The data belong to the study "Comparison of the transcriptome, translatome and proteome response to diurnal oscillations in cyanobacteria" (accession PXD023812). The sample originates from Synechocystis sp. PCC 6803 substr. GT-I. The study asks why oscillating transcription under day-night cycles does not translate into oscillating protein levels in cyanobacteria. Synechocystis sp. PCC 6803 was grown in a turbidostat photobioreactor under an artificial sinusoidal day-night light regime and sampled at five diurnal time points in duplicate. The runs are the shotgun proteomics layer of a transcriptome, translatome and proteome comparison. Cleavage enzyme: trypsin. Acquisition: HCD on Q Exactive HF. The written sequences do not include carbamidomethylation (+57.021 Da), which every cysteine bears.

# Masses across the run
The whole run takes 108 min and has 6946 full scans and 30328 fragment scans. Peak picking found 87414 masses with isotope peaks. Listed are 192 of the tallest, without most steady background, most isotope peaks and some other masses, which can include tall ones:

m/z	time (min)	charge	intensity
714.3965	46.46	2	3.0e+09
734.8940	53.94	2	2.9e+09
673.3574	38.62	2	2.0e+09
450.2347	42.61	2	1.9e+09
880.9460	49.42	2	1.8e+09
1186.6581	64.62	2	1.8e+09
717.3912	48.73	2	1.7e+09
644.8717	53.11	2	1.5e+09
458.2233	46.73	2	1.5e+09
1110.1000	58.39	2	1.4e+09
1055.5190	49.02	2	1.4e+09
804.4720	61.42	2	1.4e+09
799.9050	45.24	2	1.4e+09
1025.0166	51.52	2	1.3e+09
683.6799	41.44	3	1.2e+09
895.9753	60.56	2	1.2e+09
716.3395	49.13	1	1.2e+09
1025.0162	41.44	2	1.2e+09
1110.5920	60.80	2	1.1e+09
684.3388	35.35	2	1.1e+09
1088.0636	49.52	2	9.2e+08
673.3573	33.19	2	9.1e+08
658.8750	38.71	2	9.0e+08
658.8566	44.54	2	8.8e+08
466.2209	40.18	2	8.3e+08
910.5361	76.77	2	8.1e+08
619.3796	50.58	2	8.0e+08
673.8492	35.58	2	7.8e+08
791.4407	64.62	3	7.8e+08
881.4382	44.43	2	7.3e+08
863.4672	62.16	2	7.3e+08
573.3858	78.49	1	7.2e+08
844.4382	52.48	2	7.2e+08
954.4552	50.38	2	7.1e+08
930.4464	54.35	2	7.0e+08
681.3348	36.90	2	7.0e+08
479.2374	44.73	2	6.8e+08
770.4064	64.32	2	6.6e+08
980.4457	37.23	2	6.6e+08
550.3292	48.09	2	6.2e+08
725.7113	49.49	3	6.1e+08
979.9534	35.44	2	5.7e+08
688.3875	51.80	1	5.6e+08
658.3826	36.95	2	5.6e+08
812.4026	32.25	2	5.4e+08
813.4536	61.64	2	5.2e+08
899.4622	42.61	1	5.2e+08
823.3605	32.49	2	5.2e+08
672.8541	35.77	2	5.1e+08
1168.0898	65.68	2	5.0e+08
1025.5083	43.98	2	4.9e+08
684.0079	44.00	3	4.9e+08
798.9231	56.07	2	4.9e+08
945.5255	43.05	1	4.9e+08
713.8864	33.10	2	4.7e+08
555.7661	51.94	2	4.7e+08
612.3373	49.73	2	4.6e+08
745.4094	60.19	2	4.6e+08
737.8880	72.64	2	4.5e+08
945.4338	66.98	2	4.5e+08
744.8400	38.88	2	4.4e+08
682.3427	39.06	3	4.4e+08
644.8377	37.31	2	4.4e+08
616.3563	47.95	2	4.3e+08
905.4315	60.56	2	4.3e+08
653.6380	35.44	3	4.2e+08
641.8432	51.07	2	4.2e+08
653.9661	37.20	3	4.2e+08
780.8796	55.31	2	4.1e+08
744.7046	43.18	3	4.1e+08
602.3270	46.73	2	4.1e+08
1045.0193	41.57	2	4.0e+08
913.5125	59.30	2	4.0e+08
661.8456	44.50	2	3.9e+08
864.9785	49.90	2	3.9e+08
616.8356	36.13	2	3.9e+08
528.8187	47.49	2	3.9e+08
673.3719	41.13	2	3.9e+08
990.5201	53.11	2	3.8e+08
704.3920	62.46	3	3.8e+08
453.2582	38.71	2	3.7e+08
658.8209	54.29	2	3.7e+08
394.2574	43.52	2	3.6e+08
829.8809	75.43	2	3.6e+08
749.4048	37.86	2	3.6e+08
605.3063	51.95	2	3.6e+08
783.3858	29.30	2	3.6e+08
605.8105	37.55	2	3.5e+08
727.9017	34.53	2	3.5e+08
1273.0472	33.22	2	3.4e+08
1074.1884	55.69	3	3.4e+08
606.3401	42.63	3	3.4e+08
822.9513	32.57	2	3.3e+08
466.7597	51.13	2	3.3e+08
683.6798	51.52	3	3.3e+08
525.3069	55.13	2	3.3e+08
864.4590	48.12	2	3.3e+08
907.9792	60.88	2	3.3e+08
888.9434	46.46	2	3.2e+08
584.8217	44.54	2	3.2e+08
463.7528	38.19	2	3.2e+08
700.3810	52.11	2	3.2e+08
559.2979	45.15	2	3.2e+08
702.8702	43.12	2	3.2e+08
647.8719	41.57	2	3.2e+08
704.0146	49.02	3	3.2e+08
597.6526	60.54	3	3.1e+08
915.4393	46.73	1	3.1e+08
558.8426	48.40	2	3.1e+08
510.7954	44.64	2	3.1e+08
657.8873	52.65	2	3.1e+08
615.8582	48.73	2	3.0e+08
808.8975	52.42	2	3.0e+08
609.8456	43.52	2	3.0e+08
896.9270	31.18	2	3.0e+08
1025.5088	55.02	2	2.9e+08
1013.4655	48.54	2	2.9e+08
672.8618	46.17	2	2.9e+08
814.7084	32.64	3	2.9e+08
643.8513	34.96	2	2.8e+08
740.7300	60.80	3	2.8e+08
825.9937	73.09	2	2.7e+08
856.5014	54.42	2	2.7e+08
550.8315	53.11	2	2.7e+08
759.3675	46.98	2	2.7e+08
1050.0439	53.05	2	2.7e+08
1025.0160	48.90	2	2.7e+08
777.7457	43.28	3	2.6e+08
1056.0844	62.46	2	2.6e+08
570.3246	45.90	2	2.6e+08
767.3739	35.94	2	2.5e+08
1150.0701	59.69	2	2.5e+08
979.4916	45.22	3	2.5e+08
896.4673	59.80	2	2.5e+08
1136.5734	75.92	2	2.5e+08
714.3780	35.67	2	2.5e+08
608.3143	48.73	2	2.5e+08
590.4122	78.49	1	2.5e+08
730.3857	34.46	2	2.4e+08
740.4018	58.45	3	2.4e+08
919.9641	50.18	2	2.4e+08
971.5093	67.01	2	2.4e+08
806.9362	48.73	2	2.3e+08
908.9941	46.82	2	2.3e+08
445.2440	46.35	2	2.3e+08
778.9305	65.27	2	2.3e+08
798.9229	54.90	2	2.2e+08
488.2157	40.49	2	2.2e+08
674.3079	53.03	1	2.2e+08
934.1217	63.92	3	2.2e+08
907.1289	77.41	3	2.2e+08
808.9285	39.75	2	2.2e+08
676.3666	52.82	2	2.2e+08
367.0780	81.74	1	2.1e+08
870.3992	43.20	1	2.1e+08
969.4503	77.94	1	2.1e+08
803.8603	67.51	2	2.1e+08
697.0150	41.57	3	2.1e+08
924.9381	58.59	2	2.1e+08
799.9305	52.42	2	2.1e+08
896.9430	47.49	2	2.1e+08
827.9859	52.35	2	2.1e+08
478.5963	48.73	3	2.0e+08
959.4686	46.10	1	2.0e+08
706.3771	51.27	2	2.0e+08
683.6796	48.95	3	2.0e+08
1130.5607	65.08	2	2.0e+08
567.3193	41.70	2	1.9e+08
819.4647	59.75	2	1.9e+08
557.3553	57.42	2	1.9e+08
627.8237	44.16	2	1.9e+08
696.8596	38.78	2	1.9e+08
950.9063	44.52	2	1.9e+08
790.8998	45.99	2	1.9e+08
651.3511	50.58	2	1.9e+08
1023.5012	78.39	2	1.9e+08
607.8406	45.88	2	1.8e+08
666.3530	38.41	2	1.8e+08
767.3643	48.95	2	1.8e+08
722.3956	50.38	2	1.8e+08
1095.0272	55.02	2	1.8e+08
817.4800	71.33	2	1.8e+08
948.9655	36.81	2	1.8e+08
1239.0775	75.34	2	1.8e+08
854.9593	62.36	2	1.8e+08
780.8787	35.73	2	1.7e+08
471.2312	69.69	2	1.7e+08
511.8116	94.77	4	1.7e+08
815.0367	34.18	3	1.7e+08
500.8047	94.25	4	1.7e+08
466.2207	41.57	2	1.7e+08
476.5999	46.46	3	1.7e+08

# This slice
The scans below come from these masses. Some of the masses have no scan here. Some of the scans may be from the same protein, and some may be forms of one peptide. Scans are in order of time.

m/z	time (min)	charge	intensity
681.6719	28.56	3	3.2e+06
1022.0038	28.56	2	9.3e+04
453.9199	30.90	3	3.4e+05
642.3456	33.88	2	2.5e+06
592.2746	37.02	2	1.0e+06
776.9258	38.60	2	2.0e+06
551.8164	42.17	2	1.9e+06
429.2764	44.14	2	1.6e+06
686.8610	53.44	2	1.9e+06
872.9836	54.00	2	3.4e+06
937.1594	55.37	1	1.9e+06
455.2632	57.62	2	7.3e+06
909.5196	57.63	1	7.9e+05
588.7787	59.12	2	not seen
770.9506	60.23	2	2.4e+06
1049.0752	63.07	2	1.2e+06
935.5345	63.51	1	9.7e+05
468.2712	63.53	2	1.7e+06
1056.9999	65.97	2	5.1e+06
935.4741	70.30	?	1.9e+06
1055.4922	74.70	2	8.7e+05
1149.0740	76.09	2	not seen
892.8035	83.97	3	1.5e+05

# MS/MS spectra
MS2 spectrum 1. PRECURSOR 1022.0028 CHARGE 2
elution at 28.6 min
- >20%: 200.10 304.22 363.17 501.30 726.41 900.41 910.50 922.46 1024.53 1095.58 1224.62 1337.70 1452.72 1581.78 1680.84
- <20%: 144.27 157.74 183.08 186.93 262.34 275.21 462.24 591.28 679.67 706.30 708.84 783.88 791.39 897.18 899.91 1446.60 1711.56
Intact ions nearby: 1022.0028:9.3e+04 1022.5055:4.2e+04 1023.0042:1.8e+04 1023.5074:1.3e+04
Matches:
1. AQYVEDIEANPSPQPEKK	firm, 99%
From: Sll1911 protein (sll1911, P73253)
Identified fragments:
mz,ion
183.08,b2-17
200.10,b2
275.21,y2
363.17,b3
462.24,b4
501.30,y4
591.28,b5
706.30,b6
726.41,y6
791.39,y14(2+)
910.50,y8
922.46,y16(2+)
1024.53,y9
1095.58,y10
1224.62,y11
1337.70,y12
1452.72,y13
1581.78,y14
1680.84,y15

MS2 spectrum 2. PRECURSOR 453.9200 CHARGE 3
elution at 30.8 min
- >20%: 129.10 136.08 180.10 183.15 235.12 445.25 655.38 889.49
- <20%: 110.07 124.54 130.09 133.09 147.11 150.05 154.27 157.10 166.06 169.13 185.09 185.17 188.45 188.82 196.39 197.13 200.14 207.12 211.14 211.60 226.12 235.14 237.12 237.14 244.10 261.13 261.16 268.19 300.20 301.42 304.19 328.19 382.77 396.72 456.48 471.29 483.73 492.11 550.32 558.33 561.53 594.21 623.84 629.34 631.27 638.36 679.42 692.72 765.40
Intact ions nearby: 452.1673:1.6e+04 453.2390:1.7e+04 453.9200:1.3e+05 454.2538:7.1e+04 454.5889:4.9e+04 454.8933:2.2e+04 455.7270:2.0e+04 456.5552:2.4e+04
Matches:
1. LM(+15.99)PLPHPSPLNK	firm, 99%
From: Sll1217 protein (sll1217, P74030)
Identified fragments:
mz,ion
110.07,H immonium
129.10,y1-18
130.09,y1-17
147.11,y1
197.13,b2-64
261.13,b2
261.16,y2
328.19,y6(2+)
396.72,y7(2+)
445.25,y8(2+)
471.29,y4
550.32,y10(2+)
558.33,y5
623.84,y11(2+)
629.34,int(PLPHPS)
638.36,y6-17
655.38,y6
889.49,y8

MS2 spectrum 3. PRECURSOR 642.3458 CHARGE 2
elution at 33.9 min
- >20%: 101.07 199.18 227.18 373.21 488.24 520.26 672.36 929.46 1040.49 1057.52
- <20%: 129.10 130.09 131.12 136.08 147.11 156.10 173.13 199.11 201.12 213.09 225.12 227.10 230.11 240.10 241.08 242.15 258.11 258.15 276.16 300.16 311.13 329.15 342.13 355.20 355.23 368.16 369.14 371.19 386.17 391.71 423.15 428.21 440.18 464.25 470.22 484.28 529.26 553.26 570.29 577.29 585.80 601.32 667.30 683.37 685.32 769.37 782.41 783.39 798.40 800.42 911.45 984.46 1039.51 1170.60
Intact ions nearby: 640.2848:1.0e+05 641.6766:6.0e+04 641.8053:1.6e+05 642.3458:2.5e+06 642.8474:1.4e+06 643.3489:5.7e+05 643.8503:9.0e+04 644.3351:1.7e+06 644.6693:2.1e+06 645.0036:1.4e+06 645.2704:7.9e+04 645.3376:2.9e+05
Matches:
1. LLQEQALDPEK	firm, 99%
From: Slr1076 protein (slr1076, P72911)
Identified fragments:
mz,ion
101.07,Q immonium
129.10,y1-18
130.09,y1-17
147.11,y1
199.11,int(PE-28)
199.18,a2
213.09,int(DP)
227.10,int(PE)
227.18,b2
230.11,int(QE-28)
240.10,int(QE-18)
242.15,int(LQ)
258.11,int(QE)
258.15,y2-18
276.16,y2
300.16,int(ALD)
311.13,int(EQA-18)
329.15,int(EQA)
342.13,int(DPE)
355.20,y3-18
355.23,b3
368.16,int(QEQ-18)
371.19,int(LQE)
373.21,y3
386.17,int(QEQ)
391.71,y7-18(2+)
428.21,int(QALD)
470.22,y4-18
484.28,b4
488.24,y4
520.26,y9-18(2+)
529.26,y9(2+)
577.29,y10-17(2+)
585.80,y10(2+)
601.32,y5
672.36,y6
683.37,b6
782.41,y7-18
783.39,y7-17
800.42,y7
911.45,y8-18
929.46,y8
1039.51,y9-18
1040.49,y9-17
1057.52,y9
1170.60,y10

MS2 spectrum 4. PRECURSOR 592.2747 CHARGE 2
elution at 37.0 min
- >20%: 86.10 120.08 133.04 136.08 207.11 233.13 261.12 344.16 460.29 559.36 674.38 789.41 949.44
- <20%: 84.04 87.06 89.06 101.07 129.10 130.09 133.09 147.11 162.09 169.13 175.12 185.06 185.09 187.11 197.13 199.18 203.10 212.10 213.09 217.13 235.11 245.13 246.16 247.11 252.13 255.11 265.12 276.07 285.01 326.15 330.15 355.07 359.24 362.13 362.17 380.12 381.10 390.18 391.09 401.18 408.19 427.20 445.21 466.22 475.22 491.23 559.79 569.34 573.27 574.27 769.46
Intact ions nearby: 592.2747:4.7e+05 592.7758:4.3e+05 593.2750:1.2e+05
Matches:
1. SFCDDVTLAR	firm, 99%
From: Sll1004 protein (sll1004, P73024)
Identified fragments:
mz,ion
86.10,L/I immonium
120.08,F immonium
133.04,C(cam) immonium
175.12,y1
207.11,a2
235.11,b2
246.16,y2
276.07,int(CD)
359.24,y3
391.09,int(CDD)
460.29,y4
466.22,y8-18(2+)
475.22,y8(2+)
559.36,y5
674.38,y6
789.41,y7
949.44,y8

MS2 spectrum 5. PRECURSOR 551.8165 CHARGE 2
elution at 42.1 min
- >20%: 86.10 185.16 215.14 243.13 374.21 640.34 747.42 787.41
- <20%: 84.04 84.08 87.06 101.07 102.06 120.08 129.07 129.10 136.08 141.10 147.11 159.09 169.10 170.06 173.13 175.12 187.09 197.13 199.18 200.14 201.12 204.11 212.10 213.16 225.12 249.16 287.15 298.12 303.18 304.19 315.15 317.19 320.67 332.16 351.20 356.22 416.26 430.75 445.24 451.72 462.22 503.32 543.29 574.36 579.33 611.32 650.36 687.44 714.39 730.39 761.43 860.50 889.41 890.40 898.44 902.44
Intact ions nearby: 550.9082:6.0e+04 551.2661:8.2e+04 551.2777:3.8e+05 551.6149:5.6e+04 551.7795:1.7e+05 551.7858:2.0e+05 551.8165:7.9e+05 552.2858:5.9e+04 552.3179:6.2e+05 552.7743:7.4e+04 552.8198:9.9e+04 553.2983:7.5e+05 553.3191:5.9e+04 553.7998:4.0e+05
Matches:
1. EIIPAYLQR	firm, 99%
From: Sll1186 protein (sll1186, P72847)
Identified fragments:
mz,ion
84.04,E-18 immonium
86.10,L/I immonium
101.07,Q immonium
102.06,a1
136.08,Y immonium
141.10,int(PA-28)
169.10,int(PA)
175.12,y1
215.14,a2
225.12,b2-18
243.13,b2
303.18,y2
332.16,int(PAY)
356.22,b3
374.21,y6(2+)
416.26,y3
430.75,y7(2+)
445.24,int(IPAY)
579.33,y4
650.36,y5
730.39,y6-17
747.42,y6
860.50,y7

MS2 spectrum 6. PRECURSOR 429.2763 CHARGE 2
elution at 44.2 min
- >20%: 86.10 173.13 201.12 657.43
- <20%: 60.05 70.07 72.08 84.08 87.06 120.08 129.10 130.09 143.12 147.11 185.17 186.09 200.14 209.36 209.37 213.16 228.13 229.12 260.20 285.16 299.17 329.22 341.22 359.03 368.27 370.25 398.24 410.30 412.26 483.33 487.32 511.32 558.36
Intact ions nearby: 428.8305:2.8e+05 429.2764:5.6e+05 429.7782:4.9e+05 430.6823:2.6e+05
Matches:
1. SLVANLLK	firm, 99%
From: Poly(3-hydroxyalkanoate) polymerase subunit PhaC (phaC, P73390)
Identified fragments:
mz,ion
60.05,a1
72.08,V immonium
84.08,K-17 immonium
86.10,L/I immonium
87.06,N immonium
129.10,y1-18
130.09,y1-17
147.11,y1
173.13,a2
185.17,int(LV-28)
186.09,int(AN)
200.14,int(NL-28)
201.12,b2
213.16,int(LV)
228.13,int(NL)
260.20,y2
285.16,int(VAN)
299.17,int(ANL)
329.22,y6(2+)
341.22,int(NLL)
398.24,int(LVAN)
412.26,int(ANLL)
487.32,y4
558.36,y5
657.43,y6

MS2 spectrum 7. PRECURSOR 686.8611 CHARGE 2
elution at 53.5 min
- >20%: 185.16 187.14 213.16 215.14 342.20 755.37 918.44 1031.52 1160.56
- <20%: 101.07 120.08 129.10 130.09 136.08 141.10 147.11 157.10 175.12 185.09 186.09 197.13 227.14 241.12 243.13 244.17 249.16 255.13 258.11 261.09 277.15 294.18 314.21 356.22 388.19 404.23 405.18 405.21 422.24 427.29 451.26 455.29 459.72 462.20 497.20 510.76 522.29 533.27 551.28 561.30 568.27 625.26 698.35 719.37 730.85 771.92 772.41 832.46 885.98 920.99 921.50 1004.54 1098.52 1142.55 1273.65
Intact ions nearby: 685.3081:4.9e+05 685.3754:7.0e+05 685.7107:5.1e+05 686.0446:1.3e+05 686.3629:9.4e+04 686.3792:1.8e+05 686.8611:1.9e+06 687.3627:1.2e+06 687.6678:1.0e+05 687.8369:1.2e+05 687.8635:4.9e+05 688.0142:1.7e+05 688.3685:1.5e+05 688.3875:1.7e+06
Matches:
1. VIEIYGFEQFK	firm, 99%
From: Slr1076 protein (slr1076, P72911)
Identified fragments:
mz,ion
101.07,Q immonium
120.08,F immonium
129.10,y1-18
130.09,y1-17
136.08,Y immonium
147.11,y1
185.16,a2
213.16,b2
215.14,int(IE-28)
243.13,int(IE)
258.11,int(EQ)
277.15,y2-17
294.18,y2
314.21,a3
342.20,b3
356.22,int(IEI)
404.23,y3-18
405.18,int(FEQ)
405.21,y3-17
422.24,y3
427.29,a4
455.29,b4
459.72,y7(2+)
462.20,int(GFEQ)
497.20,int(YGFE)
533.27,y4-18
551.28,y4
698.35,y5
755.37,y6
918.44,y7
1031.52,y8
1142.55,y9-18
1160.56,y9
1273.65,y10

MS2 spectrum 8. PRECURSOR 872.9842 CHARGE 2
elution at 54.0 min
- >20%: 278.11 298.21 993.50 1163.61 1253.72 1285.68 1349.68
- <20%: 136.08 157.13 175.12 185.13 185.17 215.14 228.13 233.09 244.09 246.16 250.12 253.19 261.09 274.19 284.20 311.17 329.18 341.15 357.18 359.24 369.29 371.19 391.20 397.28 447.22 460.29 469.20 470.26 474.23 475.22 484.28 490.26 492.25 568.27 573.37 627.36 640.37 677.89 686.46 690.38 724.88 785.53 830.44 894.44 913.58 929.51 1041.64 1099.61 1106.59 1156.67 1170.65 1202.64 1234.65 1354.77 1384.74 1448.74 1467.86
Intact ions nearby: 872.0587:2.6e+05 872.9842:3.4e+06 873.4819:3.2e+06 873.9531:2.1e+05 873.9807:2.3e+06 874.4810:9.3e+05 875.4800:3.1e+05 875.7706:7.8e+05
Matches:
1. YNLTPDQQVILTIAR	firm, 99%
From: Slr1076 protein (slr1076, P72911)
Identified fragments:
mz,ion
136.08,Y immonium
157.13,int(IA-28)
175.12,y1
185.13,int(IA)
215.14,int(LT)
228.13,int(NL)
244.09,int(DQ)
246.16,y2
250.12,a2
261.09,b2-17
278.11,b2
311.17,int(NLT-18)
329.18,int(NLT)
341.15,int(PDQ)
359.24,y3
391.20,b3
460.29,y4
469.20,int(PDQQ)
474.23,b4-18
475.22,b4-17
492.25,b4
568.27,int(PDQQV)
573.37,y5
627.36,y11(2+)
677.89,y12(2+)
686.46,y6
785.53,y7
913.58,y8
1041.64,y9
1156.67,y10
1253.72,y11
1285.68,b11
1354.77,y12
1467.86,y13

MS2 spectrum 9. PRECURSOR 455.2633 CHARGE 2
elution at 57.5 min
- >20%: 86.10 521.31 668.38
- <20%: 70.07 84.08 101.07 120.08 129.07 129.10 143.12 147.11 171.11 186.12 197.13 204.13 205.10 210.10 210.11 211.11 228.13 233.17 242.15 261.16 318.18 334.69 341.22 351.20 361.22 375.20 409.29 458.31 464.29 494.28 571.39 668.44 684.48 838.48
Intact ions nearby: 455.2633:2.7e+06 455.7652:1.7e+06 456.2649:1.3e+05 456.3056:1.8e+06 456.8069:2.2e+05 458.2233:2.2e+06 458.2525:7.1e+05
Matches:
1. AGLFGLFGK	firm, 99%
From: Sll1911 protein (sll1911, P73253)
Identified fragments:
mz,ion
84.08,K-17 immonium
86.10,L/I immonium
101.07,a2
120.08,F immonium
129.07,b2
129.10,y1-18
143.12,int(GL-28)
147.11,y1
171.11,int(GL)
186.12,y2-18
204.13,y2
205.10,int(FG)
242.15,b3
261.16,y5(2+)
318.18,int(GLF)
334.69,y6(2+)
351.20,y3
375.20,int(GLFG)
464.29,y4
521.31,y5
668.38,y6
838.48,y8

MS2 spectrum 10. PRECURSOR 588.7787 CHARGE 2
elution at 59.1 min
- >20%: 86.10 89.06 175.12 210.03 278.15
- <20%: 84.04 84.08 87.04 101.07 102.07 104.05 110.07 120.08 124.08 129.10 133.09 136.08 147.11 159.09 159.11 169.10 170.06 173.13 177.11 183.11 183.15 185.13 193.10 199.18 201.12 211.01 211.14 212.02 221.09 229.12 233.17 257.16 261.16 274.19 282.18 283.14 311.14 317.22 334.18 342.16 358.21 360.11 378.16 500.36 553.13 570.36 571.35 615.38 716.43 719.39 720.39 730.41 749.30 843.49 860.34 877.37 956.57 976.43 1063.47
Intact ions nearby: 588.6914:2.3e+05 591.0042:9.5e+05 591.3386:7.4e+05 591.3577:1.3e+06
Matches:
1. ISVQEMFHW	firm, 99%
From: Slr1083 protein (slr1083, P72920)
Identified fragments:
mz,ion
84.04,E-18 immonium
86.10,L/I immonium
101.07,Q immonium
104.05,M immonium
110.07,H immonium
120.08,F immonium
159.09,W immonium
173.13,a2
183.11,b2-18
201.12,b2
282.18,b3-18
342.16,y2
749.30,y5
860.34,y6-17
877.37,y6
976.43,y7
1063.47,y8

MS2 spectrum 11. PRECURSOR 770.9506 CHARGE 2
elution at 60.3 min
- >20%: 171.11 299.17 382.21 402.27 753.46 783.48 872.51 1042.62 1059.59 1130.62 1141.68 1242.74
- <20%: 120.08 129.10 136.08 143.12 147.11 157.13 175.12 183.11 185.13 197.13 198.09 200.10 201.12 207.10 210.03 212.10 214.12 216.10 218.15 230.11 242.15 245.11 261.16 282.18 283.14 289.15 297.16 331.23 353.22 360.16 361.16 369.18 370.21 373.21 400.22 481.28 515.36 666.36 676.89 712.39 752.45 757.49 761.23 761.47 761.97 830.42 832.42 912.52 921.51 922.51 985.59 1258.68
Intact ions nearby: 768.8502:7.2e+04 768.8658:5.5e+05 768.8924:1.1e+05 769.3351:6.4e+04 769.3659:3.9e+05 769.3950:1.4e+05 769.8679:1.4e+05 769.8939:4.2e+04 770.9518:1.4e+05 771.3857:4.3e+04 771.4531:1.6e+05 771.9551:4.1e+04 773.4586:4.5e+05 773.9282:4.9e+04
Matches:
1. VAQTVGLDEIIALAK	firm, 99%
From: Penicillin-binding protein 1B (mrcB, P73218)
Identified fragments:
mz,ion
129.10,y1-18
143.12,a2
147.11,y1
157.13,int(IA-28)
171.11,b2
185.13,int(IA)
200.10,int(AQ)
201.12,y2-17
212.10,int(QT-18)
218.15,y2
230.11,int(QT)
299.17,b3
331.23,y3
382.21,b4-18
400.22,b4
402.27,y4
481.28,b5-18
515.36,y5
676.89,y13-18(2+)
757.49,y7
872.51,y8
985.59,y9
1042.62,y10
1141.68,y11
1242.74,y12

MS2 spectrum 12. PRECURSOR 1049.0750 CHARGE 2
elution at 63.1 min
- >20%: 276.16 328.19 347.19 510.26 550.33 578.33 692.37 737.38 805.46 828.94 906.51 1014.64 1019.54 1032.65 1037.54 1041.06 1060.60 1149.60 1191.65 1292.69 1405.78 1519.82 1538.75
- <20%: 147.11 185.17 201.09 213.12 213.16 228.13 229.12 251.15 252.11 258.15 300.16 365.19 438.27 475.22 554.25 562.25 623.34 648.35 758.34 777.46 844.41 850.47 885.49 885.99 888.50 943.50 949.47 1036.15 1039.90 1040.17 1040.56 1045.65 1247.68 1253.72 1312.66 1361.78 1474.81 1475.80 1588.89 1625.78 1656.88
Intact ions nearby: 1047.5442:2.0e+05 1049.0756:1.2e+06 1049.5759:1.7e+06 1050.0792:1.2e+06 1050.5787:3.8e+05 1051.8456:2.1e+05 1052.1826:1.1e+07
Matches:
1. LVDLHNLTMPILNLYAEK	firm, 99%
From: Poly(3-hydroxyalkanoate) polymerase subunit PhaC (phaC, P73390)
Identified fragments:
mz,ion
147.11,y1
185.17,a2
201.09,int(AE)
213.16,b2
228.13,int(NL)
229.12,int(DL)
251.15,int(LH)
252.11,int(HN)
258.15,y2-18
276.16,y2
328.19,b3
347.19,y3
365.19,int(LHN)
438.27,int(PILN)
510.26,y4
550.33,a5
578.33,b5
623.34,y5
692.37,b6
737.38,y6
777.46,a7
805.46,b7
828.94,y14(2+)
850.47,y7
885.49,y15(2+)
885.99,y15(2+) M+1
888.50,b8-18
906.51,b8
1019.54,b9-18
1037.54,b9
1040.56,precursor-17(2+)
1041.06,precursor-17(2+) M+1
1060.60,y9
1191.65,y10
1247.68,b11
1292.69,y11
1405.78,y12
1474.81,b13
1519.82,y13
1656.88,y14

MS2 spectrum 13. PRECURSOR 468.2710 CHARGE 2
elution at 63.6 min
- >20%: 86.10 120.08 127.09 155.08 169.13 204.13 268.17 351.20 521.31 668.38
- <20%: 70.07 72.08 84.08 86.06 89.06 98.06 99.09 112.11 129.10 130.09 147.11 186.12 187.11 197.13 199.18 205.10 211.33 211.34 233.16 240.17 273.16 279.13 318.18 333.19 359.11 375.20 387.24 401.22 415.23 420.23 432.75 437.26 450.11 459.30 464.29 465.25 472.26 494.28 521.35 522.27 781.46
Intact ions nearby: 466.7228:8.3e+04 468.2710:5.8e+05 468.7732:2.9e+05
Compared with scan 9, this peptide measures about 26.02 Da heavier. Shared peaks include scan 9's y1, y2, y3, y4, y5 and y6. Moved by the same mass: that scan's b2 to 155.08, b3 to 268.17.
Matches:
1. (+26.02)-AGLFGLFGK	good, 85%
From: Sll1911 protein (sll1911, P73253)
Identified fragments:
mz,ion
70.07,a1
84.08,K-17 immonium
86.10,L/I immonium
98.06,b1
120.08,F immonium
127.09,a2
129.10,y1-18
130.09,y1-17
147.11,y1
155.08,b2
186.12,y2-18
187.11,y2-17
204.13,y2
205.10,int(FG)
240.17,a3
268.17,b3
318.18,int(GLF)
333.19,y3-18
351.20,y3
375.20,int(GLFG)
387.24,a4
415.23,b4
464.29,y4
465.25,int(FGLF)
472.26,b5
521.31,y5
668.38,y6
781.46,y7

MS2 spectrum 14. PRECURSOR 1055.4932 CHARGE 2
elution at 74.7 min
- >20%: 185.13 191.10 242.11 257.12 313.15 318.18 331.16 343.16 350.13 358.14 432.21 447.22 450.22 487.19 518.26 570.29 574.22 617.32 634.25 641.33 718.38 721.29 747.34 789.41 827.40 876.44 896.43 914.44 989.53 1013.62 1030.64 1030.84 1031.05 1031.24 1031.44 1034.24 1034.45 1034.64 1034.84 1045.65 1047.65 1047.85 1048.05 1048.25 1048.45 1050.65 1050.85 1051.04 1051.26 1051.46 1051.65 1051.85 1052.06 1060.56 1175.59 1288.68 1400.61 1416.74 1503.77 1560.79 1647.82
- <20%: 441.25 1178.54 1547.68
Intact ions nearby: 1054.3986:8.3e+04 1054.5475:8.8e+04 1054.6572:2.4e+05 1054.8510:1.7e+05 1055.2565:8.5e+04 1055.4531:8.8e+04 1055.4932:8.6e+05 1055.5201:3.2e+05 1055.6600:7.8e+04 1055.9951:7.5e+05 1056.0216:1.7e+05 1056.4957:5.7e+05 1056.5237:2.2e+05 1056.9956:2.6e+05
Matches:
1. ALAGQEAWSPMEEFLTGTTA	firm, 99%
From: Large ribosomal subunit protein uL10 (rplJ, P23350)
Identified fragments:
mz,ion
185.13,b2
191.10,y2
331.16,y4-18
432.21,y5-18
441.25,b5
450.22,y5
570.29,b6
641.33,b7
827.40,b8
896.43,b9-18
914.44,b9
1178.54,y11-18
1400.61,b13
1547.68,b14

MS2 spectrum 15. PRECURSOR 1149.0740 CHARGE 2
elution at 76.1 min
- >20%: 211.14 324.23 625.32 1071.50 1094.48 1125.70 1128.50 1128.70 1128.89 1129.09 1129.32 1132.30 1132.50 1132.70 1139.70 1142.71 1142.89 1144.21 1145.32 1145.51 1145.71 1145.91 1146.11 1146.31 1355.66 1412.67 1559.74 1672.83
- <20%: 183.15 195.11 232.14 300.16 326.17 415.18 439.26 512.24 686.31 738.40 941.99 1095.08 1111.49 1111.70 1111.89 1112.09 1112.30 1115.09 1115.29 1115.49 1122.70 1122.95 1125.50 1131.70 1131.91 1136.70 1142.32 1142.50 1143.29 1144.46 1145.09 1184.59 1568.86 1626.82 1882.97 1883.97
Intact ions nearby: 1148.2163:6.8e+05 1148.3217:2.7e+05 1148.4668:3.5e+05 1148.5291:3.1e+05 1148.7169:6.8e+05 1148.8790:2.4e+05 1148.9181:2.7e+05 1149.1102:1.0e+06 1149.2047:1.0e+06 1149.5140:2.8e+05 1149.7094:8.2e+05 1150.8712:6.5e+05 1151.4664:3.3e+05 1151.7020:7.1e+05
Matches:
1. DALDPILFGGNLGSQLCFFGR	firm, 99%
From: Sll1217 protein (sll1217, P74030)
Identified fragments:
mz,ion
232.14,y2
300.16,b3
324.23,int(PIL)
326.17,int(LDP)
415.18,b4
439.26,int(LDPI)
512.24,b5
625.32,b6
686.31,y5
738.40,b7
941.99,y17(2+)
1071.50,y9
1184.59,y10
1355.66,y12
1412.67,y13
1559.74,y14
1672.83,y15
1882.97,y17
1883.97,y17 M+1

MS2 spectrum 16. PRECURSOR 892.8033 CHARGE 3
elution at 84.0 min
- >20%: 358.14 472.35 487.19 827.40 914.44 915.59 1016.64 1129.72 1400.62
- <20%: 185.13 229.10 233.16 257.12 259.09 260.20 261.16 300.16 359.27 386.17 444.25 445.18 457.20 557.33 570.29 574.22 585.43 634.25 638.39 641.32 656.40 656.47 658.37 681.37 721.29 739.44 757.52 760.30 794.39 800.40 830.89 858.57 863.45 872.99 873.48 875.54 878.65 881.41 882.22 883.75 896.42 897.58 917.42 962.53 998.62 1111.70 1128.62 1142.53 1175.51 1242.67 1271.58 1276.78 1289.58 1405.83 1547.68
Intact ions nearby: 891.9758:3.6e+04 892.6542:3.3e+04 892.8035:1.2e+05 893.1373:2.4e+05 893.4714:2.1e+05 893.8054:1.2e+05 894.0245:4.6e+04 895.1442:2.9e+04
Against scan 14, the neutral mass is about 566.42 Da heavier. The peaks in common include scan 14's b2, b6, b7, b8, b9, b13 and b14. Moved by the same mass: that scan's y2 to 757.52 (y7 here), y5 to 1016.64 (y10 here).
Matches:
1. ALAGQEAWSPMEEFLTGTTAILVLK	firm, 99%
From: Large ribosomal subunit protein uL10 (rplJ, P23350)
Identified fragments:
mz,ion
185.13,b2
229.10,int(PM)
233.16,int(FL-28)
257.12,int(AGQ)
259.09,int(EE)
260.20,y2
261.16,int(FL)
358.14,int(PME)
359.27,y3
386.17,int(AGQE)
445.18,int(SPME)
472.35,y4
487.19,int(PMEE)
570.29,b6
585.43,y5
634.25,int(PMEEF)
641.32,b7
656.47,y6
757.52,y7
827.40,b8
858.57,y8
872.99,y16-18(2+)
873.48,y16-18(2+) M+1
896.42,b9-18
897.58,y9-18
914.44,b9
915.59,y9
998.62,y10-18
1016.64,y10
1111.70,y11-18
1129.72,y11
1142.53,b11
1271.58,b12
1276.78,y12
1400.62,b13
1405.83,y13
1547.68,b14

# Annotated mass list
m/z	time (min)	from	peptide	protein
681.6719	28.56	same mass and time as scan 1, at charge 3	AQYVEDIEANPSPQPEKK	Sll1911 protein (P73253)
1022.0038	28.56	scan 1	AQYVEDIEANPSPQPEKK	Sll1911 protein (P73253)
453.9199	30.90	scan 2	LM(+15.99)PLPHPSPLNK	Sll1217 protein (P74030)
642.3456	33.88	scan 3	LLQEQALDPEK	Slr1076 protein (P72911)
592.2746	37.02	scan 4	SFCDDVTLAR	Sll1004 protein (P73024)
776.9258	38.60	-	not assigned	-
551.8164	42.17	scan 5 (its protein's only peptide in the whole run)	EIIPAYLQR	Sll1186 protein (P72847) (rests on one peptide)
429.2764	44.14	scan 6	SLVANLLK	phaC
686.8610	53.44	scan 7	VIEIYGFEQFK	Slr1076 protein (P72911)
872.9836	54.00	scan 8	YNLTPDQQVILTIAR	Slr1076 protein (P72911)
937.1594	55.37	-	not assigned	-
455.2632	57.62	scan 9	AGLFGLFGK	Sll1911 protein (P73253)
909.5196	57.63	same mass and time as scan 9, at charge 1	AGLFGLFGK	Sll1911 protein (P73253)
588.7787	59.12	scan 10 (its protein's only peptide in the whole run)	ISVQEMFHW	Slr1083 protein (P72920) (rests on one peptide)
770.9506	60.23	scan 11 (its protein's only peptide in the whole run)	VAQTVGLDEIIALAK	mrcB (rests on one peptide)
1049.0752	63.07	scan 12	LVDLHNLTMPILNLYAEK	phaC
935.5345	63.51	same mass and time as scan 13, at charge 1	(+26.02)-AGLFGLFGK	Sll1911 protein (P73253)
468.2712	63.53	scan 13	(+26.02)-AGLFGLFGK	Sll1911 protein (P73253)
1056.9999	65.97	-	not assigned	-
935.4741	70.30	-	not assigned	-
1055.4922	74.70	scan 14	ALAGQEAWSPMEEFLTGTTA	rplJ
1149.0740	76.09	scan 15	DALDPILFGGNLGSQLCFFGR	Sll1217 protein (P74030)
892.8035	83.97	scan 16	ALAGQEAWSPMEEFLTGTTAILVLK	rplJ

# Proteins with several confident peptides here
- Scans 1, 9 and 13: 2 peptides of Sll1911 protein (sll1911, P73253). These scans cover residues 2-10 and 12-29 of its 128 residues.
- Scans 2 and 15: 2 peptides of Sll1217 protein (sll1217, P74030). These scans cover residues 33-53 and 195-206 of its 225 residues.
- Scans 3, 7 and 8: 3 peptides of Slr1076 protein (slr1076, P72911). These scans cover residues 154-164, 190-204 and 358-368 of its 381 residues.
- Scans 6 and 12: 2 peptides of Poly(3-hydroxyalkanoate) polymerase subunit PhaC (phaC, P73390). These scans cover residues 105-112 and 305-322 of its 378 residues.
- Scans 14 and 16: 2 peptides of Large ribosomal subunit protein uL10 (rplJ, P23350). These scans cover residues 63-87 of its 173 residues.